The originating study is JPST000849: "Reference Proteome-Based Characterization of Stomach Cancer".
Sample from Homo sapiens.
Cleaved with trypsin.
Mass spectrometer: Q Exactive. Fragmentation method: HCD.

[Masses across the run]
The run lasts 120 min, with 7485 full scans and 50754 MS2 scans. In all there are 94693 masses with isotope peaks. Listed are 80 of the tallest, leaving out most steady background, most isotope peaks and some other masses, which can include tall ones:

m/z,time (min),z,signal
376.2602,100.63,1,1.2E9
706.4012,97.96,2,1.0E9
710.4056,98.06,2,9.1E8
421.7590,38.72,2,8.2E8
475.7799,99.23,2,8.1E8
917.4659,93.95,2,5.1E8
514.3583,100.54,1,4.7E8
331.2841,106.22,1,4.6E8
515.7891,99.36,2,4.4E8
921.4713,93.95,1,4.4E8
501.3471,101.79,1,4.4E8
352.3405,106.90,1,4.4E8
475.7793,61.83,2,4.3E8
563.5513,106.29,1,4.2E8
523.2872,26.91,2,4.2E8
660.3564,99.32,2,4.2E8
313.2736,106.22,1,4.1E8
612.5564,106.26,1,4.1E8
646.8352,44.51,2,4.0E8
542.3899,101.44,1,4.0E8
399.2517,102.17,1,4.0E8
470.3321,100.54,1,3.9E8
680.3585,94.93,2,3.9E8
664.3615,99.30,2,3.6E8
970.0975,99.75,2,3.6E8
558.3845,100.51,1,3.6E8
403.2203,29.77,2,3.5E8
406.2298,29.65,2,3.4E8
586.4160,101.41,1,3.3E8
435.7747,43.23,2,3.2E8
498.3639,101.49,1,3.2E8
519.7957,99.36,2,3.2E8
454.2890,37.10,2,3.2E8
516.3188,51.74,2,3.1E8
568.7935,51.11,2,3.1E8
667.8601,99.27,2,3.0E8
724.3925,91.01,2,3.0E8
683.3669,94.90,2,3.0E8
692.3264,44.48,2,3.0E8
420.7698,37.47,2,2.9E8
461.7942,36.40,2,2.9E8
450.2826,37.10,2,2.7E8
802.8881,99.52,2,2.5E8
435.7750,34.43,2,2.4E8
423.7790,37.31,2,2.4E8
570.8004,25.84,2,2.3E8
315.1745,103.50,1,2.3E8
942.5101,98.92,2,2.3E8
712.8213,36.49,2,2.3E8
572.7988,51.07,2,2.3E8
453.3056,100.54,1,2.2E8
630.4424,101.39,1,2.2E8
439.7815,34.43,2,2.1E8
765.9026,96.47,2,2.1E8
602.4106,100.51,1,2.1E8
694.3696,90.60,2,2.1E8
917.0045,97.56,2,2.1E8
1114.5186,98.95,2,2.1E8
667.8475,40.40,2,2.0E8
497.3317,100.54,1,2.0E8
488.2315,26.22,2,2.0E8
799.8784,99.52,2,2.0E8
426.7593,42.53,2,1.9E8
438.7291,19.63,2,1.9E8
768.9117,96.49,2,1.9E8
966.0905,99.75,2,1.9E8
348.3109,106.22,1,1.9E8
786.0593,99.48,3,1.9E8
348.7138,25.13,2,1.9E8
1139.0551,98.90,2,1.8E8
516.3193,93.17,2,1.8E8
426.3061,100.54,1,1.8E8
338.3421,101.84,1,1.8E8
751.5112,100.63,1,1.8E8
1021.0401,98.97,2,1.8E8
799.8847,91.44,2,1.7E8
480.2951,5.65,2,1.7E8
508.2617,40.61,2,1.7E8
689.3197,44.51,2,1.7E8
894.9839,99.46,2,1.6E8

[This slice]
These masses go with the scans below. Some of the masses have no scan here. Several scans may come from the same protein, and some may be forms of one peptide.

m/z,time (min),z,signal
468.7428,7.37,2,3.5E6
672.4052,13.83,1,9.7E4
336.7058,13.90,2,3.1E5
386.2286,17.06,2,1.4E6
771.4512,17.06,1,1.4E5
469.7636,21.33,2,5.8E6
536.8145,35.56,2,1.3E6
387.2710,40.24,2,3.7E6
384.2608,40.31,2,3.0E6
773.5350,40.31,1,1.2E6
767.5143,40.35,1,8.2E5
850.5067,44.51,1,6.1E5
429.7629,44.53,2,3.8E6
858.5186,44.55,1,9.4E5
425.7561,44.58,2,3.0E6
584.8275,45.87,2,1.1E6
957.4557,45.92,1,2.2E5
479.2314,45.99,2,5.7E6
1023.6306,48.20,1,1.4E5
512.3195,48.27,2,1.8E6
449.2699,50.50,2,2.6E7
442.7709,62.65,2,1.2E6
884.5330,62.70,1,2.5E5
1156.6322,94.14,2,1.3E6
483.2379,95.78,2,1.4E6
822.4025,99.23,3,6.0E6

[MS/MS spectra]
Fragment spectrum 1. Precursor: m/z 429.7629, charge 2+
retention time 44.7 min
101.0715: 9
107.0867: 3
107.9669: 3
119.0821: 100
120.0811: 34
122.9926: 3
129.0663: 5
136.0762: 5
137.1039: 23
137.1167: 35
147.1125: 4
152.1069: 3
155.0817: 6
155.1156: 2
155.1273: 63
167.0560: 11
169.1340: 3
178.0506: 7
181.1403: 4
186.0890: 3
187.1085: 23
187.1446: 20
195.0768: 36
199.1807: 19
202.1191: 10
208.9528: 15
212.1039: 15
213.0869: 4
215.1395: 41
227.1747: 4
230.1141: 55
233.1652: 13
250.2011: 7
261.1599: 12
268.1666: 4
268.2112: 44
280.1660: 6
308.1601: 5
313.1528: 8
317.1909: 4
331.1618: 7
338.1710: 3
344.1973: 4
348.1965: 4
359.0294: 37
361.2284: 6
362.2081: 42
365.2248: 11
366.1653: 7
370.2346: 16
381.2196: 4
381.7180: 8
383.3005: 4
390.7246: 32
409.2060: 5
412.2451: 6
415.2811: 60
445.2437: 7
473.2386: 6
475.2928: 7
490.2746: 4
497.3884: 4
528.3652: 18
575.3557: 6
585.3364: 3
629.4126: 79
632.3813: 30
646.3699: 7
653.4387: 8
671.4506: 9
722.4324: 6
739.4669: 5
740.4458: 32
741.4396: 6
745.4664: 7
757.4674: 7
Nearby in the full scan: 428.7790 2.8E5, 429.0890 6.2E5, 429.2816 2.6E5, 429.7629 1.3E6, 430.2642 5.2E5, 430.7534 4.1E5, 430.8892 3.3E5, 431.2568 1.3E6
Fragment assignments:
* 101.0715 = Imm-Q
* 120.0811 = Imm-F
* 137.1167 = y1-H2O
* 155.1273 = y1
* 202.1191 = a2
* 212.1039 = b2-H2O
* 213.0869 = b2-NH3
* 230.1141 = b2
* 250.2011 = y2-H2O
* 268.2112 = y2
* 313.1528 = b3-H2O
* 331.1618 = b3
* 344.1973 = TIF-H2O internal
* 362.2081 = TIF internal
* 370.2346 = y6-H2O 2+
* 415.2811 = y3
* 475.2928 = TIFL internal
* 528.3652 = y4
* 629.4126 = y5
* 739.4669 = y6-H2O
* 740.4458 = y6-NH3
* 757.4674 = y6
Candidates:
* TQTIFLK(+8), 99%
From: Myoferlin (MYOF, Q9NZM1)

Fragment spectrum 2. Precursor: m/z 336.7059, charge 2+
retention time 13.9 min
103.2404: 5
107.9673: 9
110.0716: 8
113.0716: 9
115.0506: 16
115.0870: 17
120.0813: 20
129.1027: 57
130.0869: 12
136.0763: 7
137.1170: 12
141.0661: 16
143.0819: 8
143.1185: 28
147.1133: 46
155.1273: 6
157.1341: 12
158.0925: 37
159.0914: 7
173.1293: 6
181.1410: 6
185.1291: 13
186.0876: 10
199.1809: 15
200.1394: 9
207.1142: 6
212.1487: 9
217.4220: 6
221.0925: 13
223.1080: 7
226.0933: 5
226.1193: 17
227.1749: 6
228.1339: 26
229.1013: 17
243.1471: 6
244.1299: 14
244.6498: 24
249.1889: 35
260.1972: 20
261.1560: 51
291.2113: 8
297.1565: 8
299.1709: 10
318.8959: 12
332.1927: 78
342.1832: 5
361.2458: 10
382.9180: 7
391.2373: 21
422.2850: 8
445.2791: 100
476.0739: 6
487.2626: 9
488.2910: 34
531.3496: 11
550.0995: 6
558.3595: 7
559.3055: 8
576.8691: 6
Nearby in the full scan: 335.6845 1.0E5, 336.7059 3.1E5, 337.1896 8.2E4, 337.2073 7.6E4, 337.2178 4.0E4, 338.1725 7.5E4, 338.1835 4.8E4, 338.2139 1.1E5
Fragment assignments:
* 115.0506 = b2
* 129.1027 = y1-H2O
* 130.0869 = y1-NH3
* 147.1133 = y1
* 200.1394 = a3
* 228.1339 = b3
* 243.1471 = y2-H2O
* 244.1299 = y2-NH3
* 261.1560 = y2
* 299.1709 = LAN internal
* 332.1927 = y3
* 445.2791 = y4
* 558.3595 = y5
Candidates:
* GGILANK, 95%
From: Prolyl endopeptidase (PREP, P48147)

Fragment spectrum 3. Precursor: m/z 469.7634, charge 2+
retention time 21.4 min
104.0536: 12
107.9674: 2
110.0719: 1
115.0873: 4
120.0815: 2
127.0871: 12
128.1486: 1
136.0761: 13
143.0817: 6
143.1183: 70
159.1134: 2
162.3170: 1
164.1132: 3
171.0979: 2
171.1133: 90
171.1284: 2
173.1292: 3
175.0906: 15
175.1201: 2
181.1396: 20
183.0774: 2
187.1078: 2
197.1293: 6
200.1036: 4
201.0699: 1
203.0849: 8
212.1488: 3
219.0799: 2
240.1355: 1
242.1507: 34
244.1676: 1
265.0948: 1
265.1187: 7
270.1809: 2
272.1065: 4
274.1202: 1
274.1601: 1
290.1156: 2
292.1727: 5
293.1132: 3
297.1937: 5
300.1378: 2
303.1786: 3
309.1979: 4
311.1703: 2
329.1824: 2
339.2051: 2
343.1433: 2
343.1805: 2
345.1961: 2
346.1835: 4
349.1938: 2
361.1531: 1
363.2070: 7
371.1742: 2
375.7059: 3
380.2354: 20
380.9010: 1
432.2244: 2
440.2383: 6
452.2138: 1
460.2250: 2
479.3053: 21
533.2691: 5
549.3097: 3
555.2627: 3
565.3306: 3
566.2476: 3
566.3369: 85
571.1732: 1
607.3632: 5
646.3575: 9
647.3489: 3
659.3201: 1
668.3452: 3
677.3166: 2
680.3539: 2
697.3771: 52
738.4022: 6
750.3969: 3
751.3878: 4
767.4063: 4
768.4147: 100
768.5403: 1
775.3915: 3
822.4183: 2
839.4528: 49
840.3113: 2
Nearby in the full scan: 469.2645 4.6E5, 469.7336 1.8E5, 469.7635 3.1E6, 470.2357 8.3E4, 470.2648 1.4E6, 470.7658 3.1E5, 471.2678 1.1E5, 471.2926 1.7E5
Fragment assignments:
* 104.0536 = Imm-M
* 115.0873 = AA-CO internal
* 143.0817 = AA internal
* 143.1183 = a2
* 159.1134 = SV-CO internal
* 164.1132 = y1-NH3
* 171.1133 = b2
* 175.0906 = AM-CO internal
* 181.1396 = y1
* 187.1078 = SV internal
* 200.1036 = AQ internal
* 201.0699 = MS-H2O internal
* 203.0849 = AM internal
* 219.0799 = MS internal
* 242.1507 = b3
* 272.1065 = AMS-H2O internal
* 274.1202 = AAM internal
* 290.1156 = AMS internal
* 292.1727 = y2-NH3
* 309.1979 = y2
* 349.1938 = y6 2+
* 361.1531 = AAMS internal
* 363.2070 = y3-NH3
* 375.7059 = y7-H2O 2+
* 380.2354 = y3
* 460.2250 = b5
* 479.3053 = y4
* 549.3097 = y5-NH3
* 566.3369 = y5
* 680.3539 = y6-NH3
* 697.3771 = y6
* 751.3878 = y7-NH3
* 768.4147 = y7
* 822.4183 = y8-NH3
* 839.4528 = y8
Candidates:
* VAAMSVAQR(+6), 99%
From: ATP-dependent RNA helicase DHX15 (DHX15, O43143)

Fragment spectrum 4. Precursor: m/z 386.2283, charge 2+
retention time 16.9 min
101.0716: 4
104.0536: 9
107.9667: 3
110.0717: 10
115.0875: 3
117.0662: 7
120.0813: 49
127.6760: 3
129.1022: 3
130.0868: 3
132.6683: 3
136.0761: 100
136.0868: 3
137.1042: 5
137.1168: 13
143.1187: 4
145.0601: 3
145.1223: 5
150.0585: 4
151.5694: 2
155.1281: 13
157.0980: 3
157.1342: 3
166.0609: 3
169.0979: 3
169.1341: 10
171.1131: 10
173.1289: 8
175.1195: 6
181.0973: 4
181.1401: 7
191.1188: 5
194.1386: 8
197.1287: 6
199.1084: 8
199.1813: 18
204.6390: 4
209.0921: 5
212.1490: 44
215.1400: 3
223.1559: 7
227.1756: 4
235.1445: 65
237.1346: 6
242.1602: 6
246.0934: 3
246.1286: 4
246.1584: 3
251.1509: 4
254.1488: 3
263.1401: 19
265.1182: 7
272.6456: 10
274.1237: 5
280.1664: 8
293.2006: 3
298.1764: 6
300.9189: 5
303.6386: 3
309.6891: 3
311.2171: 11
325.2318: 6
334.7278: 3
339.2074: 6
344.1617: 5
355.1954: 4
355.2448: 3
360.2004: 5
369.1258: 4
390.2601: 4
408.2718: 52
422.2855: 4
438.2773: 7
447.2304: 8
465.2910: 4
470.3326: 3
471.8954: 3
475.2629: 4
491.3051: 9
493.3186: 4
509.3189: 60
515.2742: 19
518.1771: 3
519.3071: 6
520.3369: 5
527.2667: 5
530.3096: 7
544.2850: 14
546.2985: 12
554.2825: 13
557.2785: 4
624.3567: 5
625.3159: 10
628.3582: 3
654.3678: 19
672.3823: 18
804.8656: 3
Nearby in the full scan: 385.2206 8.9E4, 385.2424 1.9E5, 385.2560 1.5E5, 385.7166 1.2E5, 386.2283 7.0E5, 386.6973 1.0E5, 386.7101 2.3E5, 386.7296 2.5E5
Fragment assignments:
* 129.1022 = VG-CO internal
* 136.0761 = Imm-Y
* 137.1168 = y1-H2O
* 155.1281 = y1
* 157.0980 = VG internal
* 169.1341 = PV-CO internal
* 171.1131 = TP-CO internal
* 181.0973 = TP-H2O internal
* 194.1386 = y2-H2O
* 197.1287 = PV internal
* 199.1084 = TP internal
* 204.6390 = y4 2+
* 212.1490 = y2
* 235.1445 = a2
* 246.1584 = y5-H2O 2+
* 254.1488 = PVG internal
* 263.1401 = b2
* 265.1182 = YT internal
* 280.1664 = TPV-H2O internal
* 298.1764 = TPV internal
* 311.2171 = y3
* 390.2601 = y4-H2O
* 408.2718 = y4
* 491.3051 = y5-H2O
* 509.3189 = y5
* 654.3678 = y6-H2O
* 672.3823 = y6
Candidates:
* VYTPVGK(+8), 99%
From: Puromycin-sensitive aminopeptidase (NPEPPS, P55786) (or a close relative)

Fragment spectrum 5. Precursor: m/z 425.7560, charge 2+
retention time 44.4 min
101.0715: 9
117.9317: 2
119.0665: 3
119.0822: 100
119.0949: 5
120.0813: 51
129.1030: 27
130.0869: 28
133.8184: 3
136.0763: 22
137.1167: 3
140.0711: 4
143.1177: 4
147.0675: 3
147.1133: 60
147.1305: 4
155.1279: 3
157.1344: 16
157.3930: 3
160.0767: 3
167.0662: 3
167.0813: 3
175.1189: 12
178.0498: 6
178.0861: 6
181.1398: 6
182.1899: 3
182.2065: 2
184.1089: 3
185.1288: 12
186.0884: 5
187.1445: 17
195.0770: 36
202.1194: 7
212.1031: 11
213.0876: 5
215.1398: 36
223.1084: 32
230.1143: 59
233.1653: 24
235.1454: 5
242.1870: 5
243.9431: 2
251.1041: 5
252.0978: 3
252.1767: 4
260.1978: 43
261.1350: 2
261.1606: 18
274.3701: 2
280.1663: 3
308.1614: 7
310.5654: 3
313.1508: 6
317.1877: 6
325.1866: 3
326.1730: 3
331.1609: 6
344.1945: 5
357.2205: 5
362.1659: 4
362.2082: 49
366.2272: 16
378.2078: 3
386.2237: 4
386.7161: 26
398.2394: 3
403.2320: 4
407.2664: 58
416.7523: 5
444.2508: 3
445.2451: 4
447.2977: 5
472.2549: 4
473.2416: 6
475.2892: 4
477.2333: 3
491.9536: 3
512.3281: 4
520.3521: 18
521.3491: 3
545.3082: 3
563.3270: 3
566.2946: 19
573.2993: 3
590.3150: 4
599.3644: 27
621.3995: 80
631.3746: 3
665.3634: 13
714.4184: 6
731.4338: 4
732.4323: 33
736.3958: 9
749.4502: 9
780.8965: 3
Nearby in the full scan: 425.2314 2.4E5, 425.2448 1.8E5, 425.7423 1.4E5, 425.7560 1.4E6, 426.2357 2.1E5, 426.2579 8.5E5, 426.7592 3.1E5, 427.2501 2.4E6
Against scan 1, the neutral mass is about 8.01 Da lighter. Recurring here: scan 1's b2 and b3. Shifted by that mass: that scan's y1 to 147.1133, y2 to 260.1978, y3 to 407.2664, y4 to 520.3521, y5 to 621.3995.
Fragment assignments:
* 101.0715 = Imm-Q
* 120.0813 = Imm-F
* 129.1030 = y1-H2O
* 130.0869 = y1-NH3
* 147.1133 = y1
* 187.1445 = TI-CO internal
* 202.1194 = a2
* 212.1031 = b2-H2O
* 213.0876 = b2-NH3
* 215.1398 = TI internal
* 230.1143 = b2
* 233.1653 = IF-CO internal
* 242.1870 = y2-H2O
* 260.1978 = y2
* 261.1606 = IF internal
* 313.1508 = b3-H2O
* 331.1609 = b3
* 362.2082 = TIF internal
* 366.2272 = y6-H2O 2+
* 407.2664 = y3
* 416.7523 = prec-H2O 2+
* 444.2508 = b4
* 520.3521 = y4
* 573.2993 = b5-H2O
* 621.3995 = y5
* 732.4323 = y6-NH3
Candidates:
* TQTIFLK, 99%
From: Myoferlin (MYOF, Q9NZM1)

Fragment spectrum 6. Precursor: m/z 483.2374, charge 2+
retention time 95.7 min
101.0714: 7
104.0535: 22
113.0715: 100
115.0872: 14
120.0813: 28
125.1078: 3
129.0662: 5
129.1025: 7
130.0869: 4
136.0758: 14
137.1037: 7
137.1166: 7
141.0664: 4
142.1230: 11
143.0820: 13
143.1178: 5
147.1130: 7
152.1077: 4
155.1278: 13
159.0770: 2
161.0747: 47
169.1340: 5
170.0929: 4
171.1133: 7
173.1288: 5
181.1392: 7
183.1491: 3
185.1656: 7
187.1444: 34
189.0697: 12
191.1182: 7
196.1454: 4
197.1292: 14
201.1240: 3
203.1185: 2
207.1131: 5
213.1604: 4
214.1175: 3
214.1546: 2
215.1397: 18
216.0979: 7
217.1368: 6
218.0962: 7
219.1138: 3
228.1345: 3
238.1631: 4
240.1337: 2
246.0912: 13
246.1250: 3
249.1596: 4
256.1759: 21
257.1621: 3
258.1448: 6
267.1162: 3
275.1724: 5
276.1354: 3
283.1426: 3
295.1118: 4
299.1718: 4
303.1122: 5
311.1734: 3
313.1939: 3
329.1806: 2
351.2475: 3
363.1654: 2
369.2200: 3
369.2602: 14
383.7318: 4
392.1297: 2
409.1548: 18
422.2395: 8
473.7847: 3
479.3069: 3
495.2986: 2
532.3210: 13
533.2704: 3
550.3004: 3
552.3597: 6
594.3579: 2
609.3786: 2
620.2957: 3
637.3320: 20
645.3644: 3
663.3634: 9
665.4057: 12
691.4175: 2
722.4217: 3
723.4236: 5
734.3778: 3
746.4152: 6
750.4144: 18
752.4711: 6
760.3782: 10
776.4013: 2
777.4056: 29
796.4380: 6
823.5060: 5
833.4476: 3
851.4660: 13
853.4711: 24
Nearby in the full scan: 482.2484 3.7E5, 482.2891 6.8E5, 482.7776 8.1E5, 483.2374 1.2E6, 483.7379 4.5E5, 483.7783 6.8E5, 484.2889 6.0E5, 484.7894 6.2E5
Fragment assignments:
* 104.0535 = Imm-M
* 136.0758 = Imm-Y
* 137.1166 = y1-H2O
* 155.1278 = y1
* 161.0747 = a2
* 189.0697 = b2
* 238.1631 = y2-H2O
* 256.1759 = y2
* 303.1122 = b3
* 351.2475 = y3-H2O
* 369.2602 = y3
* 409.1548 = NMY internal
* 532.3210 = y4
* 663.3634 = y5
* 760.3782 = y6-NH3
* 777.4056 = y6
Candidates:
* GMNMYLTK(+8), 99%
From: Puromycin-sensitive aminopeptidase (NPEPPS, P55786) (or a close relative)

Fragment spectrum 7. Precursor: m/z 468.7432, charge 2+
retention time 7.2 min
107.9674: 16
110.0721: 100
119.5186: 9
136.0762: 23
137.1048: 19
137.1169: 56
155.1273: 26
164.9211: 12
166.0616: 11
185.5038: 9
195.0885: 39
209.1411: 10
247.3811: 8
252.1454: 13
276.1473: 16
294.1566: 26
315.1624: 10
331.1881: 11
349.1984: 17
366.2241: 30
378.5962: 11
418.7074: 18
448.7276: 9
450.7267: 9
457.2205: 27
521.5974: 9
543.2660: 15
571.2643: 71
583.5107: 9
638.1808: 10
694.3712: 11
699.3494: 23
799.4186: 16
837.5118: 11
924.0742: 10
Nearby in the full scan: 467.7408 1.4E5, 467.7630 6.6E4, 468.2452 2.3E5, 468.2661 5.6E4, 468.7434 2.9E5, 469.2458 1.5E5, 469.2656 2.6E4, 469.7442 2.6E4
Fragment assignments:
* 110.0721 = Imm-H
* 136.0762 = Imm-Y
* 137.1169 = y1-H2O
* 155.1273 = y1
* 195.0885 = b2
* 252.1454 = y2-NH3
* 276.1473 = b3-H2O
* 294.1566 = b3
* 349.1984 = y3-NH3
* 366.2241 = y3
* 457.2205 = b4
* 543.2660 = a5
* 571.2643 = b5
* 799.4186 = y7
Candidates:
* HGVYNPNK(+8), 99%
From: Malate dehydrogenase, mitochondrial (MDH2, P40926)

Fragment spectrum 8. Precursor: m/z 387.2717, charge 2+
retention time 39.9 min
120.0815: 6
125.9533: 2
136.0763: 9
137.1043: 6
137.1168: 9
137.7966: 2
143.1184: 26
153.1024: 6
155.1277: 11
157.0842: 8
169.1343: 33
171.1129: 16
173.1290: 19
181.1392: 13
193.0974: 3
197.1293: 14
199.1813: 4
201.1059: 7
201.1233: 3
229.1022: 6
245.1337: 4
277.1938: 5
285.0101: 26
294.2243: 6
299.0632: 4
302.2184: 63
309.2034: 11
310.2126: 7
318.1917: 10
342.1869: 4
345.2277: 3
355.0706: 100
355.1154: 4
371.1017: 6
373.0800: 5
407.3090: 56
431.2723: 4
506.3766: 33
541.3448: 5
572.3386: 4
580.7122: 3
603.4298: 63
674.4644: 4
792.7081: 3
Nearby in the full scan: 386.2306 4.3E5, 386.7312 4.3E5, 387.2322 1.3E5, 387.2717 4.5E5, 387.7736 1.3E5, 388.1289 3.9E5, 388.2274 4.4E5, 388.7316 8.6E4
Fragment assignments:
* 143.1184 = a2
* 153.1024 = b2-H2O
* 169.1343 = PV-CO internal
* 171.1129 = b2
* 181.1392 = y1
* 197.1293 = PV internal
* 277.1938 = y2-NH3
* 294.2243 = y2
* 302.2184 = y5 2+
* 310.2126 = PVL internal
* 407.3090 = y3
* 506.3766 = y4
* 603.4298 = y5
* 674.4644 = y6
Candidates:
* VAPVLIR(+6), 99%
From: Glycylpeptide N-tetradecanoyltransferase 1 (NMT1, P30419) (or a close relative)

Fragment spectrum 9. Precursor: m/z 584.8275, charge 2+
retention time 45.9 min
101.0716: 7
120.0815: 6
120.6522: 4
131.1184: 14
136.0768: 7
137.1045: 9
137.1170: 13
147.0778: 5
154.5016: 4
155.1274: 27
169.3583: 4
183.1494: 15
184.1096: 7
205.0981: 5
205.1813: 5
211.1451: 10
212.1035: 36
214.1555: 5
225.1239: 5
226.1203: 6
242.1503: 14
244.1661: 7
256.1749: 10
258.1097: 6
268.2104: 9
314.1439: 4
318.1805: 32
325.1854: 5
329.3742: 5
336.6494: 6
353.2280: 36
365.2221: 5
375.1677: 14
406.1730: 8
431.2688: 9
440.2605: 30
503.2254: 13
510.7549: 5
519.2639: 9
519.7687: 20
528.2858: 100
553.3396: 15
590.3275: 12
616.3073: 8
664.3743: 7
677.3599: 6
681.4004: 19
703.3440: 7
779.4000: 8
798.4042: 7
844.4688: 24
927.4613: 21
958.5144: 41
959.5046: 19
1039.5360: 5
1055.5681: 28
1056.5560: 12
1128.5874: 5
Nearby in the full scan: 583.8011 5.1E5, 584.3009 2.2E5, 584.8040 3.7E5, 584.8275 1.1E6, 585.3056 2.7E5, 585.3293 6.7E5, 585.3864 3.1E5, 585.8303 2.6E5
Fragment assignments:
* 101.0716 = Imm-Q
* 136.0768 = Imm-Y
* 137.1170 = y1-H2O
* 155.1274 = y1
* 183.1494 = a2
* 184.1096 = PN-CO internal
* 211.1451 = b2
* 212.1035 = PN internal
* 214.1555 = QL-CO internal
* 242.1503 = QL internal
* 256.1749 = y2
* 325.1854 = b3
* 353.2280 = y3
* 375.1677 = PNY internal
* 406.1730 = NYQ internal
* 440.2605 = y4
* 503.2254 = PNYQ internal
* 519.7687 = y9-NH3 2+
* 528.2858 = y9 2+
* 553.3396 = y5
* 616.3073 = b5
* 664.3743 = y6-NH3
* 681.4004 = y6
* 703.3440 = PNYQLS internal
* 844.4688 = y7
* 958.5144 = y8
* 1055.5681 = y9
Candidates:
* IPNYQLSPTK(+8), 99%
From: Nibrin (NBN, O60934)

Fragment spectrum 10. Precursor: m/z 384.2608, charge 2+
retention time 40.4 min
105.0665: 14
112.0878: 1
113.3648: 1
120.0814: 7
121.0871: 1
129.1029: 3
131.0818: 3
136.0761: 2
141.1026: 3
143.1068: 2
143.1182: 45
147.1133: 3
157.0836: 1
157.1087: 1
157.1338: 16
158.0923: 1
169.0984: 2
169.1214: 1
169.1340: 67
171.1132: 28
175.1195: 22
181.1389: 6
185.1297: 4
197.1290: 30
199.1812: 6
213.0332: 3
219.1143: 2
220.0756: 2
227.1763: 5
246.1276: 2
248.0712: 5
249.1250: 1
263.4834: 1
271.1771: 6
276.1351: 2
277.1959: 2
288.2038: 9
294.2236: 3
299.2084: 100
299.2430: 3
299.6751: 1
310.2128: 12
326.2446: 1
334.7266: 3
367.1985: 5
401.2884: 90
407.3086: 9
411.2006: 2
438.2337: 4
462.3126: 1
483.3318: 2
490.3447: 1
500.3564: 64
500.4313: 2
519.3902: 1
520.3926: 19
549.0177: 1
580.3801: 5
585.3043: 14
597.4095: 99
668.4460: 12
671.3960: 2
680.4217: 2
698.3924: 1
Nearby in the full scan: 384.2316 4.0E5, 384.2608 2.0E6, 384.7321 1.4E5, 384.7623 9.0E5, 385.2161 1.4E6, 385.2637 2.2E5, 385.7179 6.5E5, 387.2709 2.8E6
Against scan 8, the neutral mass is about 6.02 Da lighter. Shared peaks include that scan's b2. Shifted by that mass: scan 8's y1 to 175.1195, y2 to 288.2038, y3 to 401.2884, y4 to 500.3564, y5 to 597.4095.
Fragment assignments:
* 112.0878 = Imm-R-NH3
* 141.1026 = AP-CO internal
* 143.1182 = a2
* 157.1087 = y1-H2O
* 158.0923 = y1-NH3
* 169.0984 = AP internal
* 169.1340 = PV-CO internal
* 171.1132 = b2
* 175.1195 = y1
* 197.1290 = PV internal
* 199.1812 = LI-CO internal
* 227.1763 = LI internal
* 271.1771 = y2-NH3
* 288.2038 = y2
* 299.2084 = y5 2+
* 310.2128 = PVL internal
* 326.2446 = VLI internal
* 334.7266 = y6 2+
* 401.2884 = y3
* 462.3126 = b5-H2O
* 483.3318 = y4-NH3
* 500.3564 = y4
* 580.3801 = y5-NH3
* 597.4095 = y5
* 668.4460 = y6
Candidates:
* VAPVLIR, 99%
From: Glycylpeptide N-tetradecanoyltransferase 1 (NMT1, P30419) (or a close relative)
Likely also present: AIFAGYK, 2+, precursor 385.22. Ions: y1 147.1133, b2 185.1297, y3 367.1985, y4 438.2337, y5 585.3043, y6 698.3924

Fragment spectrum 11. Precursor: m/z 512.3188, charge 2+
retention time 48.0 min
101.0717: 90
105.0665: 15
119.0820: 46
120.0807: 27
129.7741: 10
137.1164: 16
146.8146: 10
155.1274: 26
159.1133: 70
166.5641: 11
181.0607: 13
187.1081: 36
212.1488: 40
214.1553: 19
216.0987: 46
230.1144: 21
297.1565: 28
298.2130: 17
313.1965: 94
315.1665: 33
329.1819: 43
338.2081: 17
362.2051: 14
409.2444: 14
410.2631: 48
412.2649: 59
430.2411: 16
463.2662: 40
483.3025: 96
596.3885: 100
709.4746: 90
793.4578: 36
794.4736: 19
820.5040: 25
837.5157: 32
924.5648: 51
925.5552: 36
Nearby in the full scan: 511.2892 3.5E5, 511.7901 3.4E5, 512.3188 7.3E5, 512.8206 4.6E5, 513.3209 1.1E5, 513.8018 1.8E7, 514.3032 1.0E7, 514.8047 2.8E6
Fragment assignments:
* 101.0717 = Imm-Q
* 137.1164 = y1-H2O
* 155.1274 = y1
* 159.1133 = a2
* 187.1081 = b2
* 212.1488 = y2
* 216.0987 = SQ internal
* 297.1565 = b3-H2O
* 298.2130 = LLA internal
* 313.1965 = y3
* 315.1665 = b3
* 329.1819 = SQL internal
* 410.2631 = y8-H2O 2+
* 412.2649 = y4
* 483.3025 = y5
* 596.3885 = y6
* 709.4746 = y7
* 794.4736 = b8-H2O
* 820.5040 = y8-NH3
* 924.5648 = y9
Candidates:
* VSQLLAVTGK(+8), 99%
From: Core-binding factor subunit beta (CBFB, Q13951)

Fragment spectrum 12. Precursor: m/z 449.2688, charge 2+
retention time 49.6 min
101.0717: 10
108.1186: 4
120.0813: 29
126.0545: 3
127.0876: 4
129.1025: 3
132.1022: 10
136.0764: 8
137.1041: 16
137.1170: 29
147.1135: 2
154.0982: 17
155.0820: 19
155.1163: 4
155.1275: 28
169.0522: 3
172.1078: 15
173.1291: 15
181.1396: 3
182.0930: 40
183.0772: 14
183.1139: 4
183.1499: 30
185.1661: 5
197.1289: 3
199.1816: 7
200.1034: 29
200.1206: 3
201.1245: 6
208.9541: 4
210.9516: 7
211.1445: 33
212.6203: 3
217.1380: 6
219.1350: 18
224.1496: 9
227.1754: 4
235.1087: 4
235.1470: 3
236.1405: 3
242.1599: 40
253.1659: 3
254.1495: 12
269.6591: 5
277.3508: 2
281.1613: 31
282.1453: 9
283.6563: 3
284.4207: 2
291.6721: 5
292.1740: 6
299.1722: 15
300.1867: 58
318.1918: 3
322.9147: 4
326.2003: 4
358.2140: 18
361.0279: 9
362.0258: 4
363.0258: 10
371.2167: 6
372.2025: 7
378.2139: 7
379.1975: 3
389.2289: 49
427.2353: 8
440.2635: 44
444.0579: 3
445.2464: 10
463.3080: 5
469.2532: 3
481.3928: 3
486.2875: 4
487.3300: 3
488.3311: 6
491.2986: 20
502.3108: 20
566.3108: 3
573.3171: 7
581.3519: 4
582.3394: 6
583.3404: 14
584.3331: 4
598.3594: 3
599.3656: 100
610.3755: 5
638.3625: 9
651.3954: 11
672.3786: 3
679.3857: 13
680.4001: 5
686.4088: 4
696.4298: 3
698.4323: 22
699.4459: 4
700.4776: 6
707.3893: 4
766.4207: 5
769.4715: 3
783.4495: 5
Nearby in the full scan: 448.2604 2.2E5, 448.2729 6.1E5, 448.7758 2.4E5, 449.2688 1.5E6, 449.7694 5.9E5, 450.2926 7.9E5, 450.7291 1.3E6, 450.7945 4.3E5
Fragment assignments:
* 101.0717 = a1
* 120.0813 = Imm-F
* 137.1170 = y1-H2O
* 155.1275 = y1
* 172.1078 = a2
* 182.0930 = b2-H2O
* 183.0772 = b2-NH3
* 183.1499 = PL-CO internal
* 197.1289 = VP internal
* 200.1034 = b2
* 211.1445 = PL internal
* 224.1496 = y2-H2O
* 235.1087 = FS internal
* 242.1599 = y2
* 281.1613 = b3-H2O
* 282.1453 = b3-NH3
* 291.6721 = y5-NH3 2+
* 299.1722 = b3
* 300.1867 = y5 2+
* 358.2140 = PLF internal
* 371.2167 = y3-H2O
* 372.2025 = y3-NH3
* 378.2139 = b4-H2O
* 379.1975 = b4-NH3
* 389.2289 = y3
* 440.2635 = prec-H2O 2+
* 445.2464 = PLFS internal
* 491.2986 = b5-H2O
* 502.3108 = y4
* 581.3519 = y5-H2O
* 582.3394 = y5-NH3
* 599.3656 = y5
* 638.3625 = b6-H2O
* 698.4323 = y6
* 769.4715 = y7
Candidates:
* QAVPLFSK(+8), 99%
From: Apoptosis inhibitor 5 (API5, Q9BZZ5)

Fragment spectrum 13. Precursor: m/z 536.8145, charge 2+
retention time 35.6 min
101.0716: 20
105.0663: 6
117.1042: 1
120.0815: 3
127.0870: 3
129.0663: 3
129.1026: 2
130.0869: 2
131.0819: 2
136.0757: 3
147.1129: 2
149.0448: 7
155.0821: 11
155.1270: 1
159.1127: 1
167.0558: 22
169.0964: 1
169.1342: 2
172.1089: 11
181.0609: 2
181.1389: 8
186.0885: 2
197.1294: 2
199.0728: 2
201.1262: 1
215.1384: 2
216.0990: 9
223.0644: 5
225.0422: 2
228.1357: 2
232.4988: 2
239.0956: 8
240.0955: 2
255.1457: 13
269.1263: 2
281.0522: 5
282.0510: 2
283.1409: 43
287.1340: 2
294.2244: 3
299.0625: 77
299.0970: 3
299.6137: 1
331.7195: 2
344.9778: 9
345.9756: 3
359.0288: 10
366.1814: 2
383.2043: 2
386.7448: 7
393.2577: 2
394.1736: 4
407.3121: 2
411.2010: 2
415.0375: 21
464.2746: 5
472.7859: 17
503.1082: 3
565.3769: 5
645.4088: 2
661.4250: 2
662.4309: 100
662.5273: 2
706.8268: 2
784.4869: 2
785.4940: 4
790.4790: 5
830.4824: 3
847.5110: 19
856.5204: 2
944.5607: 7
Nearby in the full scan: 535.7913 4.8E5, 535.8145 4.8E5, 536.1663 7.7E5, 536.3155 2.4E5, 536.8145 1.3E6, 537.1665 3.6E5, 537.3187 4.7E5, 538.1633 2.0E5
Fragment assignments:
* 101.0716 = a2
* 127.0870 = PG-CO internal
* 129.0663 = b2
* 155.0821 = PG internal
* 169.0964 = AP internal
* 181.1389 = y1
* 186.0885 = GQ internal
* 197.1294 = TI-H2O internal
* 215.1384 = TI internal
* 255.1457 = a4
* 283.1409 = b4
* 294.2244 = y2
* 331.7195 = y6 2+
* 383.2043 = a5
* 386.7448 = y7-H2O 2+
* 394.1736 = b5-NH3
* 407.3121 = y3
* 411.2010 = b5
* 464.2746 = y9-NH3 2+
* 472.7859 = y9 2+
* 565.3769 = y5
* 645.4088 = y6-NH3
* 662.4309 = y6
* 830.4824 = y8-NH3
* 847.5110 = y8
* 944.5607 = y9
Candidates:
* GAPGQPGTILR(+6), 99%
From: Host cell factor 1 (HCFC1, P51610)

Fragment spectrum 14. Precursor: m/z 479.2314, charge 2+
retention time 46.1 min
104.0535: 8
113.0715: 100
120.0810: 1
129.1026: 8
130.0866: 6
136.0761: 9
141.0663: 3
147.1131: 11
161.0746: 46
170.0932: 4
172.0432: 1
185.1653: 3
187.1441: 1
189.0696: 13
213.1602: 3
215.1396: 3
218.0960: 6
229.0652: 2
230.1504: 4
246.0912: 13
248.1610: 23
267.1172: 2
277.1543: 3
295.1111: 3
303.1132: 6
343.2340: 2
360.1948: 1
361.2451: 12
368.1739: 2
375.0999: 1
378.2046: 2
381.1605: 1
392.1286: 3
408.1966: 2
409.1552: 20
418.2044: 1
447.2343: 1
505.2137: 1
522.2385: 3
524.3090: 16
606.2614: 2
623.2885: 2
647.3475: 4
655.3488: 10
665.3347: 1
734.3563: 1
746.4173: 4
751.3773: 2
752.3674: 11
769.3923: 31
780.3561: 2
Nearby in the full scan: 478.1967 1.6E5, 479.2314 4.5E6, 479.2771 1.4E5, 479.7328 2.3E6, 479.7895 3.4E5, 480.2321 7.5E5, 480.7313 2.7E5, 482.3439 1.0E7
Compared with scan 6, the neutral mass is about 8.01 Da lighter. Shared peaks include that scan's b2 and b3. Shifted by that mass: scan 6's y1 to 147.1131, y2 to 248.1610, y3 to 361.2451, y4 to 524.3090, y5 to 655.3488.
Fragment assignments:
* 104.0535 = Imm-M
* 129.1026 = y1-H2O
* 130.0866 = y1-NH3
* 136.0761 = Imm-Y
* 147.1131 = y1
* 161.0746 = a2
* 187.1441 = LT-CO internal
* 189.0696 = b2
* 215.1396 = LT internal
* 218.0960 = MN-CO internal
* 230.1504 = y2-H2O
* 246.0912 = MN internal
* 248.1610 = y2
* 267.1172 = MY-CO internal
* 277.1543 = YL internal
* 295.1111 = MY internal
* 303.1132 = b3
* 343.2340 = y3-H2O
* 360.1948 = YLT-H2O internal
* 361.2451 = y3
* 378.2046 = YLT internal
* 408.1966 = MYL internal
* 409.1552 = NMY internal
* 522.2385 = NMYL internal
* 524.3090 = y4
* 655.3488 = y5
* 751.3773 = y6-H2O
* 752.3674 = y6-NH3
* 769.3923 = y6
Candidates:
* GMNMYLTK, 99%
From: Puromycin-sensitive aminopeptidase (NPEPPS, P55786) (or a close relative)

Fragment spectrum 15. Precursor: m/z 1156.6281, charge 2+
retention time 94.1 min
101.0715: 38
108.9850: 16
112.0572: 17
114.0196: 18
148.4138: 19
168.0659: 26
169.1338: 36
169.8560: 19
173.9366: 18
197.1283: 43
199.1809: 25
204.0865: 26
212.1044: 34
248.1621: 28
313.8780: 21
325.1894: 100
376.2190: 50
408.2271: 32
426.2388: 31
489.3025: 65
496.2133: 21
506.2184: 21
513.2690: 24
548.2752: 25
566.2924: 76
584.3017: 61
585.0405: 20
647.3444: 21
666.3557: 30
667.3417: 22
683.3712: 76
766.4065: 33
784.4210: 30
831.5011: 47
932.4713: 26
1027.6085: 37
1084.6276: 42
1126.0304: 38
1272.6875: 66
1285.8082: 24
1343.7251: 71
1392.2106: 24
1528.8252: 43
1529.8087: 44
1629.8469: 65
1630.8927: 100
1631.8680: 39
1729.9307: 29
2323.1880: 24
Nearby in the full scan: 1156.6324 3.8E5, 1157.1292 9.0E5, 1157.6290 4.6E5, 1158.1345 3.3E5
Fragment assignments:
* 101.0715 = Imm-Q
* 169.1338 = a2
* 197.1283 = b2
* 248.1621 = y2
* 325.1894 = b3
* 376.2190 = y3
* 408.2271 = b4-H2O
* 426.2388 = b4
* 489.3025 = y4
* 513.2690 = b5
* 566.2924 = b6-H2O
* 584.3017 = b6
* 666.3557 = b7-NH3
* 683.3712 = b7
* 766.4065 = b8-H2O
* 784.4210 = b8
* 831.5011 = y7
* 1027.6085 = y9
* 1084.6276 = y10
* 1528.8252 = y15
Candidates:
* PVQTSAVTGQASTGPVTQIIQTK, 99%
From: Host cell factor 1 (HCFC1, P51610)

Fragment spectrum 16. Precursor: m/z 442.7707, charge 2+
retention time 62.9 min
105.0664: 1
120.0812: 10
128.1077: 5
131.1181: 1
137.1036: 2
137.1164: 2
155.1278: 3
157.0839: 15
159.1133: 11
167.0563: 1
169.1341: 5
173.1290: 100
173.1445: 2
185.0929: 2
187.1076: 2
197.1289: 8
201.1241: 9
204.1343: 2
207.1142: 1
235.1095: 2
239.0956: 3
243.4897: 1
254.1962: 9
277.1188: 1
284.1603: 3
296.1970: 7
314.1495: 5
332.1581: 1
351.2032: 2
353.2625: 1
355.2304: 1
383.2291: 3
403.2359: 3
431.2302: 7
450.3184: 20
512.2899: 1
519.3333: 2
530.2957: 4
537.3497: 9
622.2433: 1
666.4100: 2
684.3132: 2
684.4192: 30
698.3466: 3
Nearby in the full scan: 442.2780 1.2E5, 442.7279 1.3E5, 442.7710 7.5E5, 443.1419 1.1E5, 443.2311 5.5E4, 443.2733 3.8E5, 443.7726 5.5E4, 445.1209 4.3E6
Fragment assignments:
* 120.0812 = Imm-F
* 137.1164 = y1-H2O
* 155.1278 = y1
* 169.1341 = PV-CO internal
* 173.1290 = a2
* 185.0929 = SP internal
* 197.1289 = PV internal
* 201.1241 = b2
* 207.1142 = FS-CO internal
* 235.1095 = FS internal
* 254.1962 = y2
* 284.1603 = SPV internal
* 296.1970 = PVV internal
* 353.2625 = y3
* 383.2291 = SPVV internal
* 431.2302 = FSPV internal
* 450.3184 = y4
* 537.3497 = y5
* 666.4100 = y6-H2O
* 684.4192 = y6
Candidates:
* SIFSPVVK(+8), 99%
From: Myoferlin (MYOF, Q9NZM1)

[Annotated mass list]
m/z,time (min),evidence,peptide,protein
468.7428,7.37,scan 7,HGVYNPNK(+8),MDH2
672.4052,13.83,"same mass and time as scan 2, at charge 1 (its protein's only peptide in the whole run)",GGILANK,PREP (rests on one peptide)
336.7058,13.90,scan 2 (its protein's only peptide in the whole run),GGILANK,PREP (rests on one peptide)
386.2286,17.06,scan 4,VYTPVGK(+8),NPEPPS (or a close relative)
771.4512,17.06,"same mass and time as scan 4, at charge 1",VYTPVGK(+8),NPEPPS (or a close relative)
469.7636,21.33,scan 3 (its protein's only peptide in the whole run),VAAMSVAQR(+6),DHX15 (rests on one peptide)
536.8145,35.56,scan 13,GAPGQPGTILR(+6),HCFC1
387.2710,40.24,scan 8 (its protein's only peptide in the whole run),VAPVLIR(+6),NMT1 (or a close relative) (rests on one peptide)
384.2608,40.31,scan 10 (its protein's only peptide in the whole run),VAPVLIR,NMT1 (or a close relative) (rests on one peptide)
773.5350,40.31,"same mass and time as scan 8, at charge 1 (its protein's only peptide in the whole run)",VAPVLIR(+6),NMT1 (or a close relative) (rests on one peptide)
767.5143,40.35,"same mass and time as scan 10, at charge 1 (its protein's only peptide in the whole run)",VAPVLIR,NMT1 (or a close relative) (rests on one peptide)
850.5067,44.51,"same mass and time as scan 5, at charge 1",TQTIFLK,MYOF
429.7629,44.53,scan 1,TQTIFLK(+8),MYOF
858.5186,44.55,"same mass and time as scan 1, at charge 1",TQTIFLK(+8),MYOF
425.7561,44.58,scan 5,TQTIFLK,MYOF
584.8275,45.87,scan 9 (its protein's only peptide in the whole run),IPNYQLSPTK(+8),NBN (rests on one peptide)
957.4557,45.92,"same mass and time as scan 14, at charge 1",GMNMYLTK,NPEPPS (or a close relative)
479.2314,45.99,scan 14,GMNMYLTK,NPEPPS (or a close relative)
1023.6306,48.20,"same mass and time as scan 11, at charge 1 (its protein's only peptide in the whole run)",VSQLLAVTGK(+8),CBFB (rests on one peptide)
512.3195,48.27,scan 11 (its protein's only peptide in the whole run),VSQLLAVTGK(+8),CBFB (rests on one peptide)
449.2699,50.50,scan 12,QAVPLFSK(+8),API5
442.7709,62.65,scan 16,SIFSPVVK(+8),MYOF
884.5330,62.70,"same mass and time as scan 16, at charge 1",SIFSPVVK(+8),MYOF
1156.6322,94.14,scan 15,PVQTSAVTGQASTGPVTQIIQTK,HCFC1
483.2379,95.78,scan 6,GMNMYLTK(+8),NPEPPS (or a close relative)
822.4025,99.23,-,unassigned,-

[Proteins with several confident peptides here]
- Scans 1, 5 and 16: 2 peptides of Myoferlin (MYOF, Q9NZM1). These scans cover residues 813-819 and 1230-1237 of its 2061 residues.
- Scans 4, 6 and 14: 2 peptides of Puromycin-sensitive aminopeptidase (NPEPPS, P55786). These scans cover residues 268-274 and 460-467 of its 919 residues. Each could also come from a close relative.
- Scans 13 and 15: 2 peptides of Host cell factor 1 (HCFC1, P51610). These scans cover residues 691-713 and 837-847 of its 2035 residues.